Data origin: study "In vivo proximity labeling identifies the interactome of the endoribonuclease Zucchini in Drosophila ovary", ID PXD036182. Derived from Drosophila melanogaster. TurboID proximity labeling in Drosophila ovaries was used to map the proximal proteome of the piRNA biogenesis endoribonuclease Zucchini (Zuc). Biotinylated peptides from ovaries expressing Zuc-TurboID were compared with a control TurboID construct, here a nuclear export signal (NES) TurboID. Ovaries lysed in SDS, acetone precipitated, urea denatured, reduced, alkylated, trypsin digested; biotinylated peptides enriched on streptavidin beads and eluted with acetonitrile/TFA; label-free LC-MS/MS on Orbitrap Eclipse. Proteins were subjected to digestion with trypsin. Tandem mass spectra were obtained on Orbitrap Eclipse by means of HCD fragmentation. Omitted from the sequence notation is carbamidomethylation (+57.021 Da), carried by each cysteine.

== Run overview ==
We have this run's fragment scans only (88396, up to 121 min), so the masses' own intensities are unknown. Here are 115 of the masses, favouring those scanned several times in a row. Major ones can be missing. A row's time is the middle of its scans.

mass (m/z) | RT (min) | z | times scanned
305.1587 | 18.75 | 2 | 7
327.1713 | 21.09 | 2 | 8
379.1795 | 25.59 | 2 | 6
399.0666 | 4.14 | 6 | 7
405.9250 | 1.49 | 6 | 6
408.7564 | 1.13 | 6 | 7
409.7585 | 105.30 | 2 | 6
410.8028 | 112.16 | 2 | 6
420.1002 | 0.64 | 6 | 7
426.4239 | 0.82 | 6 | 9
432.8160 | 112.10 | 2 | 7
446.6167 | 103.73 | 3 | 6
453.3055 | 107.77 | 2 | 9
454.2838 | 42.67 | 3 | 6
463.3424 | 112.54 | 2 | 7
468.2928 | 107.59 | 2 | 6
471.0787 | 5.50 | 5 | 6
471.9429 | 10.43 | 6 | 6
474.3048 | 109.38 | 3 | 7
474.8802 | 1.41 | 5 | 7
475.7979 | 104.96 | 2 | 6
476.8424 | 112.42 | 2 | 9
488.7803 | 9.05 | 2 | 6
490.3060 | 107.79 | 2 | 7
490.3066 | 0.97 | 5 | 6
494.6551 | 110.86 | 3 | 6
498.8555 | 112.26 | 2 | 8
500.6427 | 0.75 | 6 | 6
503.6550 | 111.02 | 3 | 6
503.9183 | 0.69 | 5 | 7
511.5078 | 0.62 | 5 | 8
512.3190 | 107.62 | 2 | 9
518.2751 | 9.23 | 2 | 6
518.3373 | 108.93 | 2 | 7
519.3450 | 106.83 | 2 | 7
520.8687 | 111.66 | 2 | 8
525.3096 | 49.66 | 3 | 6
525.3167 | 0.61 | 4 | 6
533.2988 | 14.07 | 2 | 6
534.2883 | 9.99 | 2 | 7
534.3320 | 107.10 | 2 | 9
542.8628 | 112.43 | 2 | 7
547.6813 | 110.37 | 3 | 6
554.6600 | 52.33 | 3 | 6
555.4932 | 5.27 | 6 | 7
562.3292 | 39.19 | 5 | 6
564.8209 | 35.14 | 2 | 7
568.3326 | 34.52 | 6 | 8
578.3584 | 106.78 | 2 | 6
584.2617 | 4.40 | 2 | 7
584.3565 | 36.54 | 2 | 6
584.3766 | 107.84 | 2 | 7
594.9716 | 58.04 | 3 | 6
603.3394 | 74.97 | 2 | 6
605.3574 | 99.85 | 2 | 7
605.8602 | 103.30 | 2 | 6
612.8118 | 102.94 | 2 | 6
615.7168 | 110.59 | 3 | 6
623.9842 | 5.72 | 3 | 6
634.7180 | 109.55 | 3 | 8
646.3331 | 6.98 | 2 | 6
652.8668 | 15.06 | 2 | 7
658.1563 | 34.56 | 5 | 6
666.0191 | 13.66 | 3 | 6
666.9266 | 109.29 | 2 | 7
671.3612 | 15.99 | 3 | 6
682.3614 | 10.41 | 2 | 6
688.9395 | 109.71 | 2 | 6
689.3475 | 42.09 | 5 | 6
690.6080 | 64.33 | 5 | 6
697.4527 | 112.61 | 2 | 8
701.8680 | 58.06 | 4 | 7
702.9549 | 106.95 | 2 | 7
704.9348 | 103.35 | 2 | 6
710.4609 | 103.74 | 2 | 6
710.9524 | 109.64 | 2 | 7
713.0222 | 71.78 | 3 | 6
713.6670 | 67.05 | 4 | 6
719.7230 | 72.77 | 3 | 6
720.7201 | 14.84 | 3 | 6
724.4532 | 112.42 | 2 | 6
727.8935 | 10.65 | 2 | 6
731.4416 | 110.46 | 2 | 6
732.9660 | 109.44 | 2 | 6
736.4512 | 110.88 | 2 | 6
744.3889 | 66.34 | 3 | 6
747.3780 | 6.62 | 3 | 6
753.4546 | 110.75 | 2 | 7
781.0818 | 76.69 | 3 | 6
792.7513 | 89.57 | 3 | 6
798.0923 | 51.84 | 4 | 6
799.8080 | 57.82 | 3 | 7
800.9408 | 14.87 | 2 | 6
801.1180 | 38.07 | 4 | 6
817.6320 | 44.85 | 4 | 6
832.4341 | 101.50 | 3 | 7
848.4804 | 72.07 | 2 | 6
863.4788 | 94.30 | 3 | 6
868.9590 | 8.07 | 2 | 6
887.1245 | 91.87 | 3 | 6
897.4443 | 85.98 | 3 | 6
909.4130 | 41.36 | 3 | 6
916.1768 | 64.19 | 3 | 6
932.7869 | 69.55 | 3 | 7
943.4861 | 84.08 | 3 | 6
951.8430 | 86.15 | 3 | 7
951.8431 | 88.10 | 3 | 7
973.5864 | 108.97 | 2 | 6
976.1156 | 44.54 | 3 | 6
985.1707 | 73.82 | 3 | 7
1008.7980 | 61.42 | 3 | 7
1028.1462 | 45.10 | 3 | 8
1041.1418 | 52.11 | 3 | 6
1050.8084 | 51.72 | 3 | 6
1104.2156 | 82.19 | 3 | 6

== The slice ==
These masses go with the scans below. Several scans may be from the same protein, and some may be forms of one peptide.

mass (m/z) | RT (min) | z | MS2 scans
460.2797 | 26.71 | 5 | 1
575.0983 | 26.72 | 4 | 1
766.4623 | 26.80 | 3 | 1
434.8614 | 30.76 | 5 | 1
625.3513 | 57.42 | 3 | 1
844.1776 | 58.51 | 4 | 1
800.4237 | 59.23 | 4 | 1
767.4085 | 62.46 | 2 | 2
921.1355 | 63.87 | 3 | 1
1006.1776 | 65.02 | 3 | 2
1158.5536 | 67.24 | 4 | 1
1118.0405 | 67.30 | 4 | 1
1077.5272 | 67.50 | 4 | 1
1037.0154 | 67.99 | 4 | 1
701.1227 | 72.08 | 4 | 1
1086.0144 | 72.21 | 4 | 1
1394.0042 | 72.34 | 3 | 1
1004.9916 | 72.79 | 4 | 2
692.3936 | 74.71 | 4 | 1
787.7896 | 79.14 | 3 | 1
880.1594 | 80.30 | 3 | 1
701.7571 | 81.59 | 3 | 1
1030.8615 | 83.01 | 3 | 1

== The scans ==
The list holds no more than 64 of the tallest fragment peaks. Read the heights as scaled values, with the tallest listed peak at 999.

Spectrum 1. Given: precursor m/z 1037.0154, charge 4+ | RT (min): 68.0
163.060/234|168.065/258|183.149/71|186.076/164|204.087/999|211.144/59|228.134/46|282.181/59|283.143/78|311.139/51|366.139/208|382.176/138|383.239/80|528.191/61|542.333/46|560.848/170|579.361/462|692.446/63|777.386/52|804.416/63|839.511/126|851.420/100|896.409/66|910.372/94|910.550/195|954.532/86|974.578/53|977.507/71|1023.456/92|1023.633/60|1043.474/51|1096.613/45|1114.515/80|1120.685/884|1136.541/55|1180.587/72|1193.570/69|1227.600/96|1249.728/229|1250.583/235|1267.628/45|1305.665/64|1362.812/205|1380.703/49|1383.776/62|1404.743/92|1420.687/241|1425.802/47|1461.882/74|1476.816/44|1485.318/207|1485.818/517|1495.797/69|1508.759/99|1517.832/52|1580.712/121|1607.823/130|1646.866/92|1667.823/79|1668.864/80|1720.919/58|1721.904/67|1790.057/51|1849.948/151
What each peak is: 168.07 is ox HexNAc-2H2O; 183.15 is int(PI-CO); 186.08 is ox HexNAc-H2O; 204.09 is ox HexNAc; 211.14 is int(PI); 228.13 is int(NI); 282.18 is int(PIA); 366.14 is ox HexHexNAc; 383.24 is y3; 528.19 is ox Hex2HexNAc; 542.33 is int(PIAFI); 560.85 is y10^2; 579.36 is y5; 692.45 is y6; 777.39 is b7; 839.51 is y7; 910.55 is y8; 977.51 is b9; 1023.63 is y9; 1120.69 is y10; 1249.73 is y11; 1305.67 is b12; 1362.81 is y12; 1383.78 is Y0^2; 1404.74 is b13; 1461.88 is y13; 1485.32 is Y1^2; 1485.82 is Y1^2 M+1; 1517.83 is b14; 1646.87 is b15; 1790.06 is y16
First choice: KNYSGNISISLQVLEPIAFIPVHVK with an N-glycan of composition HexNAc2Hex6 (+1378.476 Da) (unlocalised), fairly confident

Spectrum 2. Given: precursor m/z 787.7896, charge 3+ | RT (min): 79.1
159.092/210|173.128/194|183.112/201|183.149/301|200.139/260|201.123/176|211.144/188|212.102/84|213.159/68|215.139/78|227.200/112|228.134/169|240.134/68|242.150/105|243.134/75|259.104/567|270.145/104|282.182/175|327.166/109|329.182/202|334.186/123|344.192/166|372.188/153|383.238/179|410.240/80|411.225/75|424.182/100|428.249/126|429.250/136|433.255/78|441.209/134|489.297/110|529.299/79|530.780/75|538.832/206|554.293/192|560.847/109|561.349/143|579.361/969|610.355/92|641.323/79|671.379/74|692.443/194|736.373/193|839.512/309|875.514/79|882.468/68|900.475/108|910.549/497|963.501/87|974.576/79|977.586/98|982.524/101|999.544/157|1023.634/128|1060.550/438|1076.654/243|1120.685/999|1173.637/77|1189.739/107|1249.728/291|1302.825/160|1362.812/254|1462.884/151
What each peak is: 173.13 is int(IS-CO); 183.11 is int(IS-H2O); 183.15 is int(PI-CO); 200.14 is int(NI-CO); 201.12 is int(IS); 211.14 is int(PI); 213.16 is int(VL); 215.14 is int(LE-CO); 228.13 is int(NI); 242.15 is int(LQ); 243.13 is int(LE); 259.10 is b3; 282.18 is int(PIA); 329.18 is int(SLQ); 334.19 is int(PVH); 344.19 is a4; 372.19 is b4; 383.24 is y3; 411.23 is int(EPIA); 428.25 is int(NISI); 429.25 is int(PIAF); 433.26 is int(PVHV); 441.21 is b5-H2O; 554.29 is b6-H2O; 560.85 is y10^2; 561.35 is y10^2 M+1; 579.36 is y5; 641.32 is b7-H2O; 692.44 is y6; 839.51 is y7; 882.47 is b9-H2O; 900.48 is b9; 910.55 is y8; 982.52 is b10-NH3; 999.54 is b10; 1023.63 is y9; 1120.69 is y10; 1249.73 is y11; 1362.81 is y12
First choice: SGNISISLQVLEPIAFIPVHVK, confident

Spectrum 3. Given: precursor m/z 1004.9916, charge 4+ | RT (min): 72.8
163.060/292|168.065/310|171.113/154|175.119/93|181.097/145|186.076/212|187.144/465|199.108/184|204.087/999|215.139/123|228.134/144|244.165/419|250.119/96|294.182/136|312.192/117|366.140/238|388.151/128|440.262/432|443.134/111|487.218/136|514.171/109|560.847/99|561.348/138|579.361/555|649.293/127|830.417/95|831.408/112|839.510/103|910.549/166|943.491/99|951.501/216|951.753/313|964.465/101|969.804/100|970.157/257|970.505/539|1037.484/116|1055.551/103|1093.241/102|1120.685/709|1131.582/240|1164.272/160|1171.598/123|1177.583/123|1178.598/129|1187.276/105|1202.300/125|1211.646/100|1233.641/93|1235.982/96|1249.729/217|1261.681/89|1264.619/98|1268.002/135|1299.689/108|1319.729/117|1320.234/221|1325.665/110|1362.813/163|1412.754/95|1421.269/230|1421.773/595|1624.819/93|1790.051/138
What each peak is: 168.07 is ox HexNAc-2H2O; 186.08 is ox HexNAc-H2O; 204.09 is ox HexNAc; 250.12 is a2; 366.14 is ox HexHexNAc; 560.85 is y10^2; 561.35 is y10^2 M+1; 579.36 is y5; 649.29 is b6; 839.51 is y7; 910.55 is y8; 1120.69 is y10; 1177.58 is b11; 1249.73 is y11; 1319.73 is Y0^2; 1320.23 is Y0^2 M+1; 1362.81 is y12; 1421.27 is Y1^2; 1421.77 is Y1^2 M+1; 1790.05 is y16
First choice: NYSGNISISLQVLEPIAFIPVHVK and an N-glycan of composition HexNAc2Hex6 (+1378.476 Da), position not fixed by the fragments, fairly confident

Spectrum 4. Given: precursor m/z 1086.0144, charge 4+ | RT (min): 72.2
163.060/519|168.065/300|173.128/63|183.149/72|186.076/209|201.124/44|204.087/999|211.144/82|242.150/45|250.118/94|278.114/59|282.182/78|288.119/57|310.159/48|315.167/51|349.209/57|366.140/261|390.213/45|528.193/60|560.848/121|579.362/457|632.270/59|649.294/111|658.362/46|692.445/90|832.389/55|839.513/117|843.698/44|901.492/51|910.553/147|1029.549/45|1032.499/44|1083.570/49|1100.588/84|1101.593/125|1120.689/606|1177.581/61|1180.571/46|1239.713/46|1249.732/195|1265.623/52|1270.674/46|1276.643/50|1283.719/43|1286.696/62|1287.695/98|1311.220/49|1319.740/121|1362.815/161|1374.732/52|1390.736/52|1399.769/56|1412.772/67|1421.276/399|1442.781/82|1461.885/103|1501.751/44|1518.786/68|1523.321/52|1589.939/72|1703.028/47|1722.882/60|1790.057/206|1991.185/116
What each peak is: 168.07 is ox HexNAc-2H2O; 173.13 is int(IS-CO); 183.15 is int(PI-CO); 186.08 is ox HexNAc-H2O; 201.12 is int(IS); 204.09 is ox HexNAc; 211.14 is int(PI); 242.15 is int(LQ); 250.12 is a2; 278.11 is b2; 282.18 is int(PIA); 315.17 is int(NIS); 366.14 is ox HexHexNAc; 528.19 is ox Hex2HexNAc; 560.85 is y10^2; 579.36 is y5; 632.27 is b6-NH3; 649.29 is b6; 692.45 is y6; 832.39 is b8-NH3; 839.51 is y7; 910.55 is y8; 1032.50 is b10-NH3; 1120.69 is y10; 1177.58 is b11; 1249.73 is y11; 1276.64 is b12; 1319.74 is Y0^2; 1362.82 is y12; 1421.28 is Y1^2; 1461.89 is y13; 1501.75 is b14-NH3; 1518.79 is b14; 1589.94 is y14; 1703.03 is y15; 1790.06 is y16
First choice: NYSGNISISLQVLEPIAFIPVHVK and an N-glycan of composition HexNAc2Hex8 (+1702.581 Da), position not fixed by the fragments, fairly confident

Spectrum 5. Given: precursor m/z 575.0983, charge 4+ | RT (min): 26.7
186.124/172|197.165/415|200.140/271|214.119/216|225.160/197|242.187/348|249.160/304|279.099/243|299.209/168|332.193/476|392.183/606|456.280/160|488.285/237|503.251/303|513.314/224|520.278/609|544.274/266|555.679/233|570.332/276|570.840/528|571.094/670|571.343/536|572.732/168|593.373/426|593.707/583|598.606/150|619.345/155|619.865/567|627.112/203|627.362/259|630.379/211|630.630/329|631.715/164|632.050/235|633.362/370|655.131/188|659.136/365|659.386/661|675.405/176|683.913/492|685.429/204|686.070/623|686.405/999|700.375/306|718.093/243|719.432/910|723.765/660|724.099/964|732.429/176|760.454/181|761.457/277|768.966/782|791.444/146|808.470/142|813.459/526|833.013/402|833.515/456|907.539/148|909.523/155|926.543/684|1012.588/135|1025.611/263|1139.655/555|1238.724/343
What each peak is: 186.12 is int(VN-CO); 200.14 is int(AK); 214.12 is int(VN); 225.16 is b2-NH3; 242.19 is b2; 279.10 is int(YD); 299.21 is int(KVA); 332.19 is y3; 392.18 is int(LYD); 456.28 is y12^3; 503.25 is b4-NH3; 513.31 is y9^2; 520.28 is b4; 544.27 is y5; 555.68 is y15^3; 570.33 is y10^2; 570.84 is parent-NH3^4; 571.09 is parent-NH3^4 M+1; 571.34 is parent-NH3^4 M+2; 593.37 is y16^3; 593.71 is y16^3 M+1; 619.87 is y11^2; 631.72 is y17^3; 632.05 is y17^3 M+1; 633.36 is b5; 675.41 is y12-NH3^2; 683.91 is y12^2; 686.07 is y18^3; 686.41 is y18^3 M+1; 700.38 is y6; 719.43 is y13^2; 723.77 is y19^3; 724.10 is y19^3 M+1; 760.45 is y14-NH3^2; 761.46 is b6; 768.97 is y14^2; 813.46 is y7; 833.01 is y15^2; 833.52 is y15^2 M+1; 909.52 is y8-NH3; 926.54 is y8; 1025.61 is y9; 1139.66 is y10; 1238.72 is y11
First choice: KLYDIKVAKVNVLIRPDGQK, confident

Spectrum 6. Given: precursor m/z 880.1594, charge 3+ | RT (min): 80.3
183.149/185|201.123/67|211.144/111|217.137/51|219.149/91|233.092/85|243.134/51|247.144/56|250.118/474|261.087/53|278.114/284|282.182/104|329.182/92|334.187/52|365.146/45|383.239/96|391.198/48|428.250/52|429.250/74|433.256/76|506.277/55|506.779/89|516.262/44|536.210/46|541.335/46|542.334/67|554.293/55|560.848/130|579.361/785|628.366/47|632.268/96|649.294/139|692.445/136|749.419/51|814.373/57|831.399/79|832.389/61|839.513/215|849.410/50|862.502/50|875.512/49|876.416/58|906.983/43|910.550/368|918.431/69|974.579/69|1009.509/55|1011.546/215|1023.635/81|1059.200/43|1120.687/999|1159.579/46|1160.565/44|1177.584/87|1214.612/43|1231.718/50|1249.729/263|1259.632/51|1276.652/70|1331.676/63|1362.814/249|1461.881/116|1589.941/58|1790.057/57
Compared with scan 2, the neutral mass is about 277.11 Da heavier. Shared peaks include scan 2's y6, y7, y8, y9, y10, y10^2, y11 and y12. Moved by the same mass: that scan's b3 to 536.21 (b5 here), b4 to 649.29 (b6 here), b9 to 1177.58 (b11 here), b10 to 1276.65 (b12 here).
What each peak is: 183.15 is int(PI-CO); 201.12 is int(IS); 211.14 is int(PI); 243.13 is int(LE); 250.12 is a2; 261.09 is b2-NH3; 278.11 is b2; 282.18 is int(PIA); 329.18 is int(SLQ); 334.19 is int(PVH); 365.15 is b3; 383.24 is y3; 428.25 is int(NISI); 429.25 is int(PIAF); 433.26 is int(PVHV); 536.21 is b5; 542.33 is int(PIAFI); 560.85 is y10^2; 579.36 is y5; 632.27 is b6-NH3; 649.29 is b6; 692.45 is y6; 831.40 is b8-H2O; 832.39 is b8-NH3; 839.51 is y7; 849.41 is b8; 910.55 is y8; 918.43 is b9-H2O; 1023.64 is y9; 1120.69 is y10; 1159.58 is b11-H2O; 1160.57 is b11-NH3; 1177.58 is b11; 1231.72 is y11-H2O; 1249.73 is y11; 1259.63 is b12-NH3; 1276.65 is b12; 1362.81 is y12; 1461.88 is y13; 1589.94 is y14; 1790.06 is y16
First choice: NYSGNISISLQVLEPIAFIPVHVK, confident

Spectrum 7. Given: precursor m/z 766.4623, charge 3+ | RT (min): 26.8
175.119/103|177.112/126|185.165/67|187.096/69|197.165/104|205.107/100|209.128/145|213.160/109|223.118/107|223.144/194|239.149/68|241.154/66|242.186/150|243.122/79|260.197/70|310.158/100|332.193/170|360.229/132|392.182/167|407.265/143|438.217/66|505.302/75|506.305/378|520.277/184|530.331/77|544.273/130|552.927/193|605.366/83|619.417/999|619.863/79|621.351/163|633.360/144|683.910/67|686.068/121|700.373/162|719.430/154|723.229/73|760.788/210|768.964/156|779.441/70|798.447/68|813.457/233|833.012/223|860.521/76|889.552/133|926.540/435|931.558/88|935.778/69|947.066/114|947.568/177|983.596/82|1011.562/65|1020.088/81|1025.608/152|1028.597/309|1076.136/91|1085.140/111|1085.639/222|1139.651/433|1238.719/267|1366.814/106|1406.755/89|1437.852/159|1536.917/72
The same neutral mass as scan 5, in a different charge state and at about the same time. Recurring here: that scan's y10, y11, y11^2, y12^2, y13^2, y14^2, y15^2 and y18^3.
What each peak is: 185.17 is int(VL-CO); 213.16 is int(VL); 242.19 is b2; 332.19 is y3; 392.18 is int(LYD); 520.28 is b4; 530.33 is b9^2; 544.27 is y5; 605.37 is a5; 619.86 is y11^2; 633.36 is b5; 683.91 is y12^2; 686.07 is y18^3; 700.37 is y6; 719.43 is y13^2; 760.79 is parent-NH3^3; 768.96 is y14^2; 813.46 is y7; 833.01 is y15^2; 860.52 is b7; 889.55 is y16^2; 926.54 is y8; 931.56 is b8; 947.07 is y17^2; 947.57 is y17^2 M+1; 983.60 is b17^2; 1020.09 is y18-NH3^2; 1025.61 is y9; 1028.60 is y18^2; 1076.14 is b19^2; 1085.14 is y19^2; 1085.64 is y19^2 M+1; 1139.65 is y10; 1238.72 is y11; 1366.81 is y12; 1437.85 is y13; 1536.92 is y14
First choice: KLYDIKVAKVNVLIRPDGQK, confident

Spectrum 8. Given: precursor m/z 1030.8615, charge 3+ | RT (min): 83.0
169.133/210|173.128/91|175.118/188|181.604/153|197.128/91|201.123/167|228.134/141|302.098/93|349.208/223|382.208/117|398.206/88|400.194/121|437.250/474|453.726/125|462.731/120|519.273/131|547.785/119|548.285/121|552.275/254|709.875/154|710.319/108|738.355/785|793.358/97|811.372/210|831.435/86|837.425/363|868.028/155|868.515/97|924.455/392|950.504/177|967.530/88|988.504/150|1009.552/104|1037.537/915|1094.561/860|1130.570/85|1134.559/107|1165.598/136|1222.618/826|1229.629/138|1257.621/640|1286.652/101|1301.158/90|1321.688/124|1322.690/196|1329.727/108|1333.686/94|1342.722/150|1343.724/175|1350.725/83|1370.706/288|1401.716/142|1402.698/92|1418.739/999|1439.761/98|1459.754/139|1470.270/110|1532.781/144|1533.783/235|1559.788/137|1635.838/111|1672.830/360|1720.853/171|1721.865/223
What each peak is: 169.13 is int(PV-CO); 173.13 is int(IS-CO); 175.12 is y1; 197.13 is int(PV); 201.12 is int(IS); 382.21 is int(PVGQ); 400.19 is b3; 437.25 is y3; 453.73 is b7-H2O^2; 462.73 is b7^2; 519.27 is b8^2; 547.79 is b9^2; 548.29 is b9^2 M+1; 552.28 is y4; 709.88 is y12^2; 710.32 is b5; 738.36 is y5; 793.36 is b6-H2O; 811.37 is b6; 837.43 is y6; 924.46 is b7; 950.50 is y7; 1037.54 is b8; 1094.56 is b9; 1165.60 is y9; 1222.62 is y10; 1229.63 is a10; 1257.62 is b10; 1321.69 is y11; 1322.69 is y11 M+1; 1370.71 is b11; 1401.72 is y12-NH3; 1418.74 is y12; 1532.78 is y13; 1533.78 is y13 M+1; 1672.83 is b14; 1720.85 is y15; 1721.87 is y15 M+1
First choice: RQDYFTLLGYISTNPVGQSLVWDYVR, confident

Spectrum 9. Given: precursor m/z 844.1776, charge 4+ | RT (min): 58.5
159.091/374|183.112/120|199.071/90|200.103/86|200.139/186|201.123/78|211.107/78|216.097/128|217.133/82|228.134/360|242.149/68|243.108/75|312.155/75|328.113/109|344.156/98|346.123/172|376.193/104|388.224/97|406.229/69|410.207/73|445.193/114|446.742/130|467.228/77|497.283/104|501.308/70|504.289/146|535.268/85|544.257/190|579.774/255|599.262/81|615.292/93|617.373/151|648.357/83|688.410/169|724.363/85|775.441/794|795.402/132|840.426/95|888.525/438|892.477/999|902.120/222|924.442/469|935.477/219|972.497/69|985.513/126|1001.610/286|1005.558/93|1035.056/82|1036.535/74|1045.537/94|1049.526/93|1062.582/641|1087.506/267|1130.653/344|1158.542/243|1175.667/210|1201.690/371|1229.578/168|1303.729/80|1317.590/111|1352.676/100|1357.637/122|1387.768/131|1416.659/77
What each peak is: 159.09 is imm(W); 200.14 is a2; 211.11 is b2-NH3; 228.13 is b2; 312.16 is b3-NH3; 344.16 is int(TNQ); 376.19 is y3; 388.22 is y7^2; 501.31 is y9^2; 504.29 is y4; 617.37 is y5; 688.41 is y6; 775.44 is y7; 888.53 is y8; 902.12 is y23^3; 1001.61 is y9; 1049.53 is y27^3; 1130.65 is y10; 1201.69 is y11; 1352.68 is y23^2; 1387.77 is y12
First choice: INTNQVGYYRVNYGSEQWAELISALKNSR, fairly confident
Probable second peptide in the scan: VVDHTTAAEYAAQLGIPFLETSAK, 3+, precursor 844.77. Ions: 406.23 is y4; 535.27 is y5; 648.36 is y6; 724.36 is b7; 795.40 is b8; 892.48 is y8; 924.44 is b9; 1005.56 is y9; 1062.58 is y10; 1087.51 is b10; 1158.54 is b11; 1175.67 is y11; 1229.58 is b12; 1303.73 is y12; 1357.64 is b13

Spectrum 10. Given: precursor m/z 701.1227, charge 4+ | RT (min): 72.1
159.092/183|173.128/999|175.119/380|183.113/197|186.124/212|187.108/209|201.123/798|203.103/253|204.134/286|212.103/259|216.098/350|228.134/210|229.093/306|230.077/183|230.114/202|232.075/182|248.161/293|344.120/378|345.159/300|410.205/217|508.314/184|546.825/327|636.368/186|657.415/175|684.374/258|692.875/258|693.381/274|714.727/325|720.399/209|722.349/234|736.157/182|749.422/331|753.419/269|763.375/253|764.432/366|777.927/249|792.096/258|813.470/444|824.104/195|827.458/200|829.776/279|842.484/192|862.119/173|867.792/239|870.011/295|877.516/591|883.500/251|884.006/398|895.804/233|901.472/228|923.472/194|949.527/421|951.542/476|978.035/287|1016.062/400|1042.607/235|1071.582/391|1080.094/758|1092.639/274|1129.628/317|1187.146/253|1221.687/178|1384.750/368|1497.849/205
What each peak is: 173.13 is a2; 183.11 is b2-H2O; 201.12 is b2; 216.10 is int(TN); 228.13 is int(VQ); 229.09 is int(NN); 230.08 is int(ND); 248.16 is y2; 344.12 is int(NND); 508.31 is y4; 546.83 is y9^2; 636.37 is y5; 692.88 is y11^2; 693.38 is y11^2 M+1; 720.40 is y17^3; 749.42 is y12^2; 753.42 is y18^3; 764.43 is y6; 813.47 is y13^2; 829.78 is y20^3; 867.79 is y21^3; 870.01 is y14^2; 877.52 is y7; 901.47 is y22^3; 951.54 is y15^2; 1016.06 is y16^2; 1071.58 is y17-NH3^2; 1080.09 is y17^2; 1092.64 is y9; 1129.63 is y18^2; 1187.15 is y19^2; 1221.69 is y10; 1384.75 is y11
First choice: VTNNDVQEYIKIYESKLQQFLTK, confident

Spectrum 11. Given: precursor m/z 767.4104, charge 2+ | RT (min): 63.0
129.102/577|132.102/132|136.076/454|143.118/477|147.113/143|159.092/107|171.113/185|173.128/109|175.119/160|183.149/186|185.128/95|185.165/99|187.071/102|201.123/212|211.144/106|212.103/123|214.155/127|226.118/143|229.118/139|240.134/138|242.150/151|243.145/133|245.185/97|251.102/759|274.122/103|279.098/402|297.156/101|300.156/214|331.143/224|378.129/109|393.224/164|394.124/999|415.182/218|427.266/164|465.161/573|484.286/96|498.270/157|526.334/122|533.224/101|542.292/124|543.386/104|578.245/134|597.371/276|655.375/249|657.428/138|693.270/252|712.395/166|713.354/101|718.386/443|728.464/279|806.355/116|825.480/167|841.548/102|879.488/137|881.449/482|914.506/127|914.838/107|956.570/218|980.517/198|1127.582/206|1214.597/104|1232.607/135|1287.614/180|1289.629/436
What each peak is: 132.10 is y1; 136.08 is imm(Y); 143.12 is int(IG-CO); 171.11 is int(IG); 185.13 is int(AL); 187.07 is int(DA); 201.12 is int(LD-CO); 229.12 is int(LD); 243.15 is int(NK); 245.19 is y2; 251.10 is a2; 279.10 is b2; 300.16 is int(DAL); 394.12 is b3; 415.18 is int(DALD); 427.27 is int(IANK); 465.16 is b4; 543.39 is y5; 578.25 is b5; 657.43 is y6; 693.27 is b6; 728.46 is y7; 806.36 is b7; 841.55 is y8; 956.57 is y9; 1214.60 is b11-H2O; 1232.61 is b11; 1289.63 is b12
First choice: DYDALDIANKIGII, confident

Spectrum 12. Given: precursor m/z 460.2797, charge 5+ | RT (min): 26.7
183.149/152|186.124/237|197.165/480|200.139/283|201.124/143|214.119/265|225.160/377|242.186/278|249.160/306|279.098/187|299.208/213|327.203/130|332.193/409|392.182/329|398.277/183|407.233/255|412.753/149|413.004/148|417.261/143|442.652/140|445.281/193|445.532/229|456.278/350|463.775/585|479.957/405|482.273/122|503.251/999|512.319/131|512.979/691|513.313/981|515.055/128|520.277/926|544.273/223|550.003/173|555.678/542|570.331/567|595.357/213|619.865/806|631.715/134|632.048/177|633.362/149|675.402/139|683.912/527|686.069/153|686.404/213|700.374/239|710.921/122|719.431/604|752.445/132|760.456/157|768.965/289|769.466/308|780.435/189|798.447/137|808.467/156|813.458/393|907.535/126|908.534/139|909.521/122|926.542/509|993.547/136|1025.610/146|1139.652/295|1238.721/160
The same neutral mass as scan 5, at another charge and at about the same time. The peaks in common include that scan's y11^2, y12^2, y12^3, y13^2, y14^2, y15^3, y17^3 and y18^3.
What each peak is: 186.12 is int(VN-CO); 200.14 is int(AK); 214.12 is int(VN); 225.16 is b2-NH3; 242.19 is b2; 279.10 is int(YD); 299.21 is int(KVA); 327.20 is int(NVL); 332.19 is y3; 392.18 is int(LYD); 398.28 is int(VAKV); 407.23 is y7^2; 456.28 is y12^3; 463.78 is y8^2; 479.96 is y13^3; 482.27 is int(IRPD); 503.25 is b4-NH3; 512.98 is y14^3; 513.31 is y9^2; 520.28 is b4; 544.27 is y5; 555.68 is y15^3; 570.33 is y10^2; 619.87 is y11^2; 631.72 is y17^3; 632.05 is y17^3 M+1; 633.36 is b5; 675.40 is y12-NH3^2; 683.91 is y12^2; 686.07 is y18^3; 686.40 is y18^3 M+1; 700.37 is y6; 710.92 is y13-NH3^2; 719.43 is y13^2; 760.46 is y14-NH3^2; 768.97 is y14^2; 769.47 is y14^2 M+1; 813.46 is y7; 908.53 is y8-H2O; 909.52 is y8-NH3; 926.54 is y8; 1025.61 is y9; 1139.65 is y10; 1238.72 is y11
First choice: KLYDIKVAKVNVLIRPDGQK, confident

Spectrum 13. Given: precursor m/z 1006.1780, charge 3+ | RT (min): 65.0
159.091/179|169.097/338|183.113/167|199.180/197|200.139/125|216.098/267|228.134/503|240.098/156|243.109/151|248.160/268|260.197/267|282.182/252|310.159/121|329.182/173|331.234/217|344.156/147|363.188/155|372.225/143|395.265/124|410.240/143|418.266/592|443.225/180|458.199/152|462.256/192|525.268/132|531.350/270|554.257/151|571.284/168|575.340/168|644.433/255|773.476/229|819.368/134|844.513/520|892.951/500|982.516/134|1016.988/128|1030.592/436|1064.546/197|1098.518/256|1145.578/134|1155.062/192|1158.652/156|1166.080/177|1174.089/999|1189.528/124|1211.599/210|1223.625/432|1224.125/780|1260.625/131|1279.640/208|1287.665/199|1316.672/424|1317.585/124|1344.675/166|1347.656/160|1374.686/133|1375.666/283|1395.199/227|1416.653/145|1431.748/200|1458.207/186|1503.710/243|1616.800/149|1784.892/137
Compared with scan 9, this peptide measures about 357.17 Da lighter. The peaks in common include that scan's b2. Moved by the same mass: that scan's y5 to 260.20 (y2 here), y6 to 331.23 (y3 here), y7 to 418.27 (y4 here), y8 to 531.35 (y5 here), y9 to 644.43 (y6 here).
What each peak is: 159.09 is imm(W); 200.14 is a2; 216.10 is int(NT); 228.13 is b2; 243.11 is int(NQ); 260.20 is y2; 329.18 is b3; 331.23 is y3; 344.16 is int(TNQ); 418.27 is y4; 443.23 is b4; 458.20 is int(NTNQ); 531.35 is y5; 554.26 is b5-NH3; 571.28 is b5; 644.43 is y6; 773.48 is y7; 844.51 is y8; 982.52 is y17^2; 1030.59 is y9; 1145.58 is y19^2; 1158.65 is y10; 1174.09 is y20^2; 1223.63 is y21^2; 1224.13 is y21^2 M+1; 1344.68 is y23^2; 1395.20 is y24^2; 1431.75 is y13
First choice: INTNQVGYYRVNYGSEQWAELISALK, confident
Probable second peptide in the scan: ILPALQDNYMYLIVDTK, 2+, precursor 1005.54. Ions: 248.16 is y2; 363.19 is y3; 395.27 is b4; 462.26 is y4; 575.34 is y5

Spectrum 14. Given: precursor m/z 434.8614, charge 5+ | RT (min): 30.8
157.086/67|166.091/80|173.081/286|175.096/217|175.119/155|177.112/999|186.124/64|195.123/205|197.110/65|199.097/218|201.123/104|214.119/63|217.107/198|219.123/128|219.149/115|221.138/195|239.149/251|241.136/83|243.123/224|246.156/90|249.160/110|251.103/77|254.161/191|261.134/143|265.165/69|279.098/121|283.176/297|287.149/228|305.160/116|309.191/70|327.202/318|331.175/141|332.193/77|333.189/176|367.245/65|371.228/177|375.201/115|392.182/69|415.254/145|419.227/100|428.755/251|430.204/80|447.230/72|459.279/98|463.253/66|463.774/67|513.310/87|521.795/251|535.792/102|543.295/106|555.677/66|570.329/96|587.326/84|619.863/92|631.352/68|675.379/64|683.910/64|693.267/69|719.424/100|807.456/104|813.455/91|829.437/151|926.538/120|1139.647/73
What each peak is: 249.16 is a2; 332.19 is y3; 392.18 is b3; 415.25 is b11^3; 463.77 is y8^2; 513.31 is y9^2; 555.68 is y15^3; 570.33 is y10^2; 619.86 is y11^2; 683.91 is y12^2; 719.42 is y13^2; 813.46 is y7; 926.54 is y8; 1139.65 is y10
First choice: LYDIKVAKVNVLIRPDGQK at M+1, fairly confident

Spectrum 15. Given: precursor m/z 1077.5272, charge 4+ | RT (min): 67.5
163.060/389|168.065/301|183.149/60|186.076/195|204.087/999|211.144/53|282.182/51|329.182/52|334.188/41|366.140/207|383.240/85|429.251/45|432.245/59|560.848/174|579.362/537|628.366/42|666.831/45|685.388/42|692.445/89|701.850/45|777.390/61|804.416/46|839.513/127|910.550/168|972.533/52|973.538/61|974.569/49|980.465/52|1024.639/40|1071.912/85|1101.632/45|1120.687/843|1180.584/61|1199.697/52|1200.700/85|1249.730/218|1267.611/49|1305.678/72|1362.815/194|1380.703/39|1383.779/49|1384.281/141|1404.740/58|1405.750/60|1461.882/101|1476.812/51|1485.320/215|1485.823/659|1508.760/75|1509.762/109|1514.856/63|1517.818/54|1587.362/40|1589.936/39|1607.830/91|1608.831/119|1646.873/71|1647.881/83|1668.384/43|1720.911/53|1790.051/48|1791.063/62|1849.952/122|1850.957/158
What each peak is: 168.07 is ox HexNAc-2H2O; 183.15 is int(PI-CO); 186.08 is ox HexNAc-H2O; 204.09 is ox HexNAc; 211.14 is int(PI); 282.18 is int(PIA); 329.18 is int(SLQ); 334.19 is int(PVH); 366.14 is ox HexHexNAc; 383.24 is y3; 429.25 is int(PIAF); 560.85 is y10^2; 579.36 is y5; 692.45 is y6; 777.39 is b7; 839.51 is y7; 910.55 is y8; 1120.69 is y10; 1249.73 is y11; 1305.68 is b12; 1362.82 is y12; 1383.78 is Y0^2; 1384.28 is Y0^2 M+1; 1404.74 is b13; 1405.75 is b13 M+1; 1461.88 is y13; 1485.32 is Y1^2; 1485.82 is Y1^2 M+1; 1517.82 is b14; 1589.94 is y14; 1646.87 is b15; 1647.88 is b15 M+1; 1790.05 is y16; 1791.06 is y16 M+1
First choice: KNYSGNISISLQVLEPIAFIPVHVK with an N-glycan of composition HexNAc2Hex7 (+1540.529 Da) (unlocalised), fairly confident

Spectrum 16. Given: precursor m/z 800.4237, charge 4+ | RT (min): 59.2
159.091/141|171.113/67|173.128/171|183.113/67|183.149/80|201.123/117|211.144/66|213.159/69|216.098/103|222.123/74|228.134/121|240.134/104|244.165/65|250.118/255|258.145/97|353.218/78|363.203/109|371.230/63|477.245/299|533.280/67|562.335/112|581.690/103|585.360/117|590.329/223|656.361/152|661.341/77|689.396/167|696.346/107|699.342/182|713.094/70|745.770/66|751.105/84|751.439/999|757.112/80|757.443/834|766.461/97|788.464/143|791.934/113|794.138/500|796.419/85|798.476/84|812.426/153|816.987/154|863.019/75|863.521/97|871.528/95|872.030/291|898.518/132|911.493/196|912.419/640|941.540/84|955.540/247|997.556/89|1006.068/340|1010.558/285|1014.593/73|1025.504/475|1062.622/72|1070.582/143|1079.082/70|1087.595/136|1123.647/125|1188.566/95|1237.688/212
What each peak is: 258.15 is y2-H2O; 533.28 is b4; 585.36 is y5; 696.35 is b5; 766.46 is y13^2; 816.99 is y14^2; 898.52 is y15^2; 912.42 is b7; 955.54 is y16^2; 997.56 is y17-NH3^2; 1006.07 is y17^2; 1025.50 is b8; 1079.08 is y18-NH3^2; 1087.60 is y18^2; 1188.57 is b9
First choice: NRVYYTDLYTNYTTYARKLLTPIVEK, fairly confident

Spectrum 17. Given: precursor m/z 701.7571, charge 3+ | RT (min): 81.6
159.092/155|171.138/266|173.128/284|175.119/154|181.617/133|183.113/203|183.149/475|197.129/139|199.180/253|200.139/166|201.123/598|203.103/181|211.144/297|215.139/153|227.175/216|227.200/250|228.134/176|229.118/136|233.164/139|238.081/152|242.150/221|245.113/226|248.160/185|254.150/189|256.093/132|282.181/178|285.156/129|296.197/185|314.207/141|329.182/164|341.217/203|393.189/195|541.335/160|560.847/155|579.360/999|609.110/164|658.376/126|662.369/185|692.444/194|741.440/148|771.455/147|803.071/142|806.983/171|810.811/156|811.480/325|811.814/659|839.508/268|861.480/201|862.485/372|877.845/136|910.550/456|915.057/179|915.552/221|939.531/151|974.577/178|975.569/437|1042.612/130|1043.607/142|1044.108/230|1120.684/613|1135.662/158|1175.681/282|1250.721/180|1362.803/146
Against scan 2, this peptide measures about 258.10 Da lighter. Shared peaks include that scan's y5, y6, y7, y8, y10, y10^2 and y12.
What each peak is: 173.13 is a2; 183.11 is b2-H2O; 201.12 is b2; 282.18 is int(PIA); 296.20 is b3-H2O; 314.21 is b3; 329.18 is int(SLQ); 341.22 is int(LQV); 560.85 is y10^2; 579.36 is y5; 692.44 is y6; 839.51 is y7; 910.55 is y8; 1120.68 is y10; 1362.80 is y12
First choice: ISISLQVLEPIAFIPVHVK, fairly confident

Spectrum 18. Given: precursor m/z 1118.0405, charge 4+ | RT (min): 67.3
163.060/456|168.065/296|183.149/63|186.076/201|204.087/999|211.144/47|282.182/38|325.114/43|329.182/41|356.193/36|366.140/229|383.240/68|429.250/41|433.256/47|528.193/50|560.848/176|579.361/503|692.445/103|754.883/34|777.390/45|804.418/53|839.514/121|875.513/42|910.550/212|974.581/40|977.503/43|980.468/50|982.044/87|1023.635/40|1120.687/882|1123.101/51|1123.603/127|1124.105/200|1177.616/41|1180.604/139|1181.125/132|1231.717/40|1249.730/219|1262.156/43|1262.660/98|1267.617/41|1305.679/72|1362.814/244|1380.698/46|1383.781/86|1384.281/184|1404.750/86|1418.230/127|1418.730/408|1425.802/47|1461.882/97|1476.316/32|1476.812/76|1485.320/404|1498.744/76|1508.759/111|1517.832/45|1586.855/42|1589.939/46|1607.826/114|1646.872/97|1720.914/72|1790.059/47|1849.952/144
What each peak is: 168.07 is ox HexNAc-2H2O; 183.15 is int(PI-CO); 186.08 is ox HexNAc-H2O; 204.09 is ox HexNAc; 211.14 is int(PI); 282.18 is int(PIA); 329.18 is int(SLQ); 366.14 is ox HexHexNAc; 383.24 is y3; 429.25 is int(PIAF); 433.26 is int(PVHV); 528.19 is ox Hex2HexNAc; 560.85 is y10^2; 579.36 is y5; 692.45 is y6; 777.39 is b7; 839.51 is y7; 910.55 is y8; 977.50 is b9; 1023.64 is y9; 1120.69 is y10; 1177.62 is b11; 1231.72 is y11-H2O; 1249.73 is y11; 1305.68 is b12; 1362.81 is y12; 1383.78 is Y0^2; 1384.28 is Y0^2 M+1; 1404.75 is b13; 1461.88 is y13; 1485.32 is Y1^2; 1517.83 is b14; 1586.86 is Y2^2; 1589.94 is y14; 1646.87 is b15; 1790.06 is y16
First choice: KNYSGNISISLQVLEPIAFIPVHVK and an N-glycan of composition HexNAc2Hex8 (+1702.581 Da), position not fixed by the fragments, fairly confident

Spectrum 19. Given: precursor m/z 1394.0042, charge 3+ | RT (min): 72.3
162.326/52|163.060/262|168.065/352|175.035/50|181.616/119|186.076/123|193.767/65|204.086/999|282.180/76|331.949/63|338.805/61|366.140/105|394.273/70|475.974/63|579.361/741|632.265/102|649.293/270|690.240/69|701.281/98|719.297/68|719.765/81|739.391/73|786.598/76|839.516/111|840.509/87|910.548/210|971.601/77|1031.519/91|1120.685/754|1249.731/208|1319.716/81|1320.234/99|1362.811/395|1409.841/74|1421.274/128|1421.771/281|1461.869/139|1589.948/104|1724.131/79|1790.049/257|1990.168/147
What each peak is: none made
First choice: not identified

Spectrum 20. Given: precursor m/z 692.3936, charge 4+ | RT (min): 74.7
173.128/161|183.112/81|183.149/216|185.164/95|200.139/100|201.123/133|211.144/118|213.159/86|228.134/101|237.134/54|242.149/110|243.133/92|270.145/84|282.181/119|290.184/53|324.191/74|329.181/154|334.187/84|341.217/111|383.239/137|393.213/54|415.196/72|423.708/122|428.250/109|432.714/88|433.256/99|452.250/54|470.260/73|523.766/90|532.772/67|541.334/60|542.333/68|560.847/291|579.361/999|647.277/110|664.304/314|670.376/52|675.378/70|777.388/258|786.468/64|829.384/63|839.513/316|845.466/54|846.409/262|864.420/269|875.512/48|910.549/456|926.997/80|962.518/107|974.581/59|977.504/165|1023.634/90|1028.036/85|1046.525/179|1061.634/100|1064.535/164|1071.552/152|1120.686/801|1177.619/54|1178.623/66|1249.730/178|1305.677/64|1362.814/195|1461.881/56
Compared with scan 6, the neutral mass is about 128.09 Da heavier. The peaks in common include that scan's y7, y8, y9, y10, y10^2, y11, y12 and y13. Shifted by that mass: scan 6's b5 to 664.30 (b6 here), b6 to 777.39 (b7 here), b8 to 977.50 (b9 here), b11 to 1305.68 (b12 here).
What each peak is: 173.13 is int(IS-CO); 183.11 is int(IS-H2O); 183.15 is int(PI-CO); 185.16 is int(VL-CO); 200.14 is int(NI-CO); 201.12 is int(IS); 211.14 is int(PI); 213.16 is int(VL); 228.13 is int(NI); 237.13 is int(VH); 242.15 is int(LQ); 243.13 is int(LE); 282.18 is int(PIA); 290.18 is y5^2; 329.18 is int(SLQ); 334.19 is int(PVH); 341.22 is int(LQV); 383.24 is y3; 423.71 is b8-H2O^2; 428.25 is int(NISI); 432.71 is b8^2; 433.26 is int(PVHV); 470.26 is int(QVLE); 523.77 is b10-H2O^2; 532.77 is b10^2; 542.33 is int(PIAFI); 560.85 is y10^2; 579.36 is y5; 647.28 is b6-NH3; 664.30 is b6; 777.39 is b7; 786.47 is y14-H2O^2; 839.51 is y7; 846.41 is b8-H2O; 864.42 is b8; 910.55 is y8; 977.50 is b9; 1023.63 is y9; 1046.53 is b10-H2O; 1064.54 is b10; 1120.69 is y10; 1177.62 is b11; 1178.62 is b11 M+1; 1249.73 is y11; 1305.68 is b12; 1362.81 is y12; 1461.88 is y13
First choice: KNYSGNISISLQVLEPIAFIPVHVK, confident

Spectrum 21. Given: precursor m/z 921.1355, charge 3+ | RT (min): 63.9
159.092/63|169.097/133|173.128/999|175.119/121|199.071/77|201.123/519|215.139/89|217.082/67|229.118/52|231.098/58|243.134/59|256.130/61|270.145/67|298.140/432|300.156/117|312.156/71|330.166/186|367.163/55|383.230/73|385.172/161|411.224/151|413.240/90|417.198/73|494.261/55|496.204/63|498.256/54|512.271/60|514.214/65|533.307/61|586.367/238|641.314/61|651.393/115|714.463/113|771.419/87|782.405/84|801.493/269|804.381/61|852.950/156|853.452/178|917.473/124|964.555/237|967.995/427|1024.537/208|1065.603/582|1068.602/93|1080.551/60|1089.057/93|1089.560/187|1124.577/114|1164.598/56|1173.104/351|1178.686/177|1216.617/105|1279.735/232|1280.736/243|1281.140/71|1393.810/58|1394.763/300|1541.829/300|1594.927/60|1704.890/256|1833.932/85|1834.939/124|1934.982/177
What each peak is: 169.10 is int(PA); 173.13 is a2; 175.12 is y1; 199.07 is int(ES-H2O); 201.12 is b2; 215.14 is int(IT); 217.08 is int(ES); 231.10 is int(TE); 243.13 is int(IE); 256.13 is int(SPA); 298.14 is int(PAE); 312.16 is b3-H2O; 330.17 is b3; 385.17 is int(ESPA); 411.22 is int(PAEI); 417.20 is b4; 512.27 is int(PAEIT); 533.31 is y10^2; 586.37 is y6; 641.31 is int(PAEITE); 714.46 is y7; 771.42 is y14^2; 801.49 is y8; 852.95 is y15^2; 853.45 is y15^2 M+1; 917.47 is y16^2; 964.56 is y9; 968.00 is y17^2; 1024.54 is y18^2; 1065.60 is y10; 1080.55 is y19-NH3^2; 1089.06 is y19^2; 1089.56 is y19^2 M+1; 1124.58 is y20^2; 1164.60 is y21-NH3^2; 1173.10 is y21^2; 1178.69 is y11; 1216.62 is y22^2; 1279.74 is y12; 1280.74 is y12 M+1; 1281.14 is y23^2; 1394.76 is y13; 1541.83 is y14; 1704.89 is y15; 1833.93 is y16; 1834.94 is y16 M+1; 1934.98 is y17
First choice: SIESPAEITEYFDTITYSKGAALVR, confident

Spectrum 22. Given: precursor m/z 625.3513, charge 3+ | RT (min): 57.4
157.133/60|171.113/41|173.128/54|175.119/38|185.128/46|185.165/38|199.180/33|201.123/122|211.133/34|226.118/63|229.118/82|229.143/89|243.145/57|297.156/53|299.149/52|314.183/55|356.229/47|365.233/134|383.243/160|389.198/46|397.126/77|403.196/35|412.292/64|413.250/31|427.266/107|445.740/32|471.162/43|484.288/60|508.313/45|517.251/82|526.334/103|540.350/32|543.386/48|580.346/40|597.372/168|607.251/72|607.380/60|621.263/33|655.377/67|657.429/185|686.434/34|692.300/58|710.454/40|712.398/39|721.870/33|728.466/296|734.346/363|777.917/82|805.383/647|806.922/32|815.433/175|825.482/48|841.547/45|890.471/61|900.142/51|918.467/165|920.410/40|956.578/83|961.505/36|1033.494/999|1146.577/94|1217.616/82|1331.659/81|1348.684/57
Compared with scan 11, the neutral mass is about 340.23 Da heavier. Recurring here: that scan's y5, y6, y7, y8 and y9. Shifted by that mass: that scan's b3 to 734.35 (b6 here), b4 to 805.38 (b7 here), b5 to 918.47 (b8 here), b6 to 1033.49 (b9 here), b7 to 1146.58 (b10 here).
What each peak is: 157.13 is a2; 171.11 is int(IG); 185.13 is b2; 201.12 is int(LD-CO); 229.12 is int(LD); 243.15 is int(NK); 314.18 is int(ANK); 356.23 is int(NKI); 403.20 is b7^2; 412.29 is int(KIGI); 413.25 is int(NKIG); 427.27 is int(IANK); 517.25 is b9^2; 526.33 is y10-H2O^2; 543.39 is y5; 657.43 is y6; 721.87 is b13-NH3^2; 728.47 is y7; 734.35 is b6; 777.92 is b14-H2O^2; 805.38 is b7; 806.92 is b15-NH3^2; 815.43 is b15^2; 841.55 is y8; 890.47 is a8; 918.47 is b8; 956.58 is y9; 1033.49 is b9; 1146.58 is b10; 1217.62 is b11; 1331.66 is b12
First choice: LARDYDALDIANKIGII, confident

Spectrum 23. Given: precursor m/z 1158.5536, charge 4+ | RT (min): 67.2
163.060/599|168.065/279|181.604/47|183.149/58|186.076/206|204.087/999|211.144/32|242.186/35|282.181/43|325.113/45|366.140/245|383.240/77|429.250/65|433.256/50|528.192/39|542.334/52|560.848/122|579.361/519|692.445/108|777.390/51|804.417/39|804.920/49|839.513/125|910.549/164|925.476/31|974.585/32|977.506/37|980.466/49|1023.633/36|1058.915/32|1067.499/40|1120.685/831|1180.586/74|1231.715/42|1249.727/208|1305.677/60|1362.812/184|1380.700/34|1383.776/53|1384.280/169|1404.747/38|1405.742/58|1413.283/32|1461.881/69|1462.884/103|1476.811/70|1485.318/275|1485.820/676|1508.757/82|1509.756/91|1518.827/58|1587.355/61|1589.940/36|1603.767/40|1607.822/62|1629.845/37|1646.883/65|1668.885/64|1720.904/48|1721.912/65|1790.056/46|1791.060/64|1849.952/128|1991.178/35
What each peak is: 168.07 is ox HexNAc-2H2O; 183.15 is int(PI-CO); 186.08 is ox HexNAc-H2O; 204.09 is ox HexNAc; 211.14 is int(PI); 282.18 is int(PIA); 366.14 is ox HexHexNAc; 383.24 is y3; 429.25 is int(PIAF); 433.26 is int(PVHV); 528.19 is ox Hex2HexNAc; 542.33 is int(PIAFI); 560.85 is y10^2; 579.36 is y5; 692.45 is y6; 777.39 is b7; 839.51 is y7; 910.55 is y8; 977.51 is b9; 1023.63 is y9; 1120.69 is y10; 1231.72 is y11-H2O; 1249.73 is y11; 1305.68 is b12; 1362.81 is y12; 1383.78 is Y0^2; 1384.28 is Y0^2 M+1; 1404.75 is b13; 1405.74 is b13 M+1; 1461.88 is y13; 1462.88 is y13 M+1; 1485.32 is Y1^2; 1485.82 is Y1^2 M+1; 1589.94 is y14; 1629.85 is b15-NH3; 1646.88 is b15; 1790.06 is y16; 1791.06 is y16 M+1
First choice: KNYSGNISISLQVLEPIAFIPVHVK + an N-glycan of composition HexNAc2Hex9 (+1864.634 Da) (site open), fairly confident

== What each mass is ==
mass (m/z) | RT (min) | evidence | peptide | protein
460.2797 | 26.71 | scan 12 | KLYDIKVAKVNVLIRPDGQK | RpL23a
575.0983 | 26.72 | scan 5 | KLYDIKVAKVNVLIRPDGQK | RpL23a
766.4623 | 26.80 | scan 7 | KLYDIKVAKVNVLIRPDGQK | RpL23a
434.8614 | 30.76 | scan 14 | LYDIKVAKVNVLIRPDGQK at M+1 | RpL23a
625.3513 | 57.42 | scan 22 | LARDYDALDIANKIGII | RpL23a
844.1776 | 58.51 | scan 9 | INTNQVGYYRVNYGSEQWAELISALKNSR | Aminopeptidase (D3PFE8)
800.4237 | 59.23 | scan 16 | NRVYYTDLYTNYTTYARKLLTPIVEK | Aminopeptidase (D3PFE8)
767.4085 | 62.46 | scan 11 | DYDALDIANKIGII | RpL23a
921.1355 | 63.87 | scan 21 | SIESPAEITEYFDTITYSKGAALVR | Aminopeptidase (D3PFE8)
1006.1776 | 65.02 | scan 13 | INTNQVGYYRVNYGSEQWAELISALK | Aminopeptidase (D3PFE8)
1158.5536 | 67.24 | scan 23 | KNYSGNISISLQVLEPIAFIPVHVK plus an N-glycan of composition HexNAc2Hex9 (+1864.634 Da), site not determined | Aminopeptidase (D3PFE8)
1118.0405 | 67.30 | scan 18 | KNYSGNISISLQVLEPIAFIPVHVK with an N-glycan of composition HexNAc2Hex8 (+1702.581 Da); the site is not settled | Aminopeptidase (D3PFE8)
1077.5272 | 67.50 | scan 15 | KNYSGNISISLQVLEPIAFIPVHVK with an N-glycan of composition HexNAc2Hex7 (+1540.529 Da); the site is not settled | Aminopeptidase (D3PFE8)
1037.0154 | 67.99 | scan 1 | KNYSGNISISLQVLEPIAFIPVHVK, carrying an N-glycan of composition HexNAc2Hex6 (+1378.476 Da) at an undetermined site | Aminopeptidase (D3PFE8)
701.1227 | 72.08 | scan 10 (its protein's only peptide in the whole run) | VTNNDVQEYIKIYESKLQQFLTK | Ars2 (rests on one peptide)
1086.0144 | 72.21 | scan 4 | NYSGNISISLQVLEPIAFIPVHVK with an N-glycan of composition HexNAc2Hex8 (+1702.581 Da) (unlocalised) | Aminopeptidase (D3PFE8)
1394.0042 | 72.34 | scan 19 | unassigned | -
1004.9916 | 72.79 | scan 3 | NYSGNISISLQVLEPIAFIPVHVK + an N-glycan of composition HexNAc2Hex6 (+1378.476 Da) (site open) | Aminopeptidase (D3PFE8)
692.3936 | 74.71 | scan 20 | KNYSGNISISLQVLEPIAFIPVHVK | Aminopeptidase (D3PFE8)
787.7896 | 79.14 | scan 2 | SGNISISLQVLEPIAFIPVHVK | Aminopeptidase (D3PFE8)
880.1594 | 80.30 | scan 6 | NYSGNISISLQVLEPIAFIPVHVK | Aminopeptidase (D3PFE8)
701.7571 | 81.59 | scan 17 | ISISLQVLEPIAFIPVHVK | Aminopeptidase (D3PFE8)
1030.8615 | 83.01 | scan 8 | RQDYFTLLGYISTNPVGQSLVWDYVR | Aminopeptidase (D3PFE8)

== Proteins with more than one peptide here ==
- Scans 1, 2, 3, 4, 6, 8, 9, 13, 15, 16, 17, 18, 20, 21 and 23: 9 peptides of Aminopeptidase (CG32473-RB, D3PFE8). These scans cover residues 80-104, 434-458, 595-623, 680-705 and 823-848 of its 941 residues.
- Scans 5, 7, 11, 12, 14 and 22: 4 peptides of IP17216p (RpL23a, A1A6X4). These scans cover residues 228-247 and 253-269 of its 269 residues.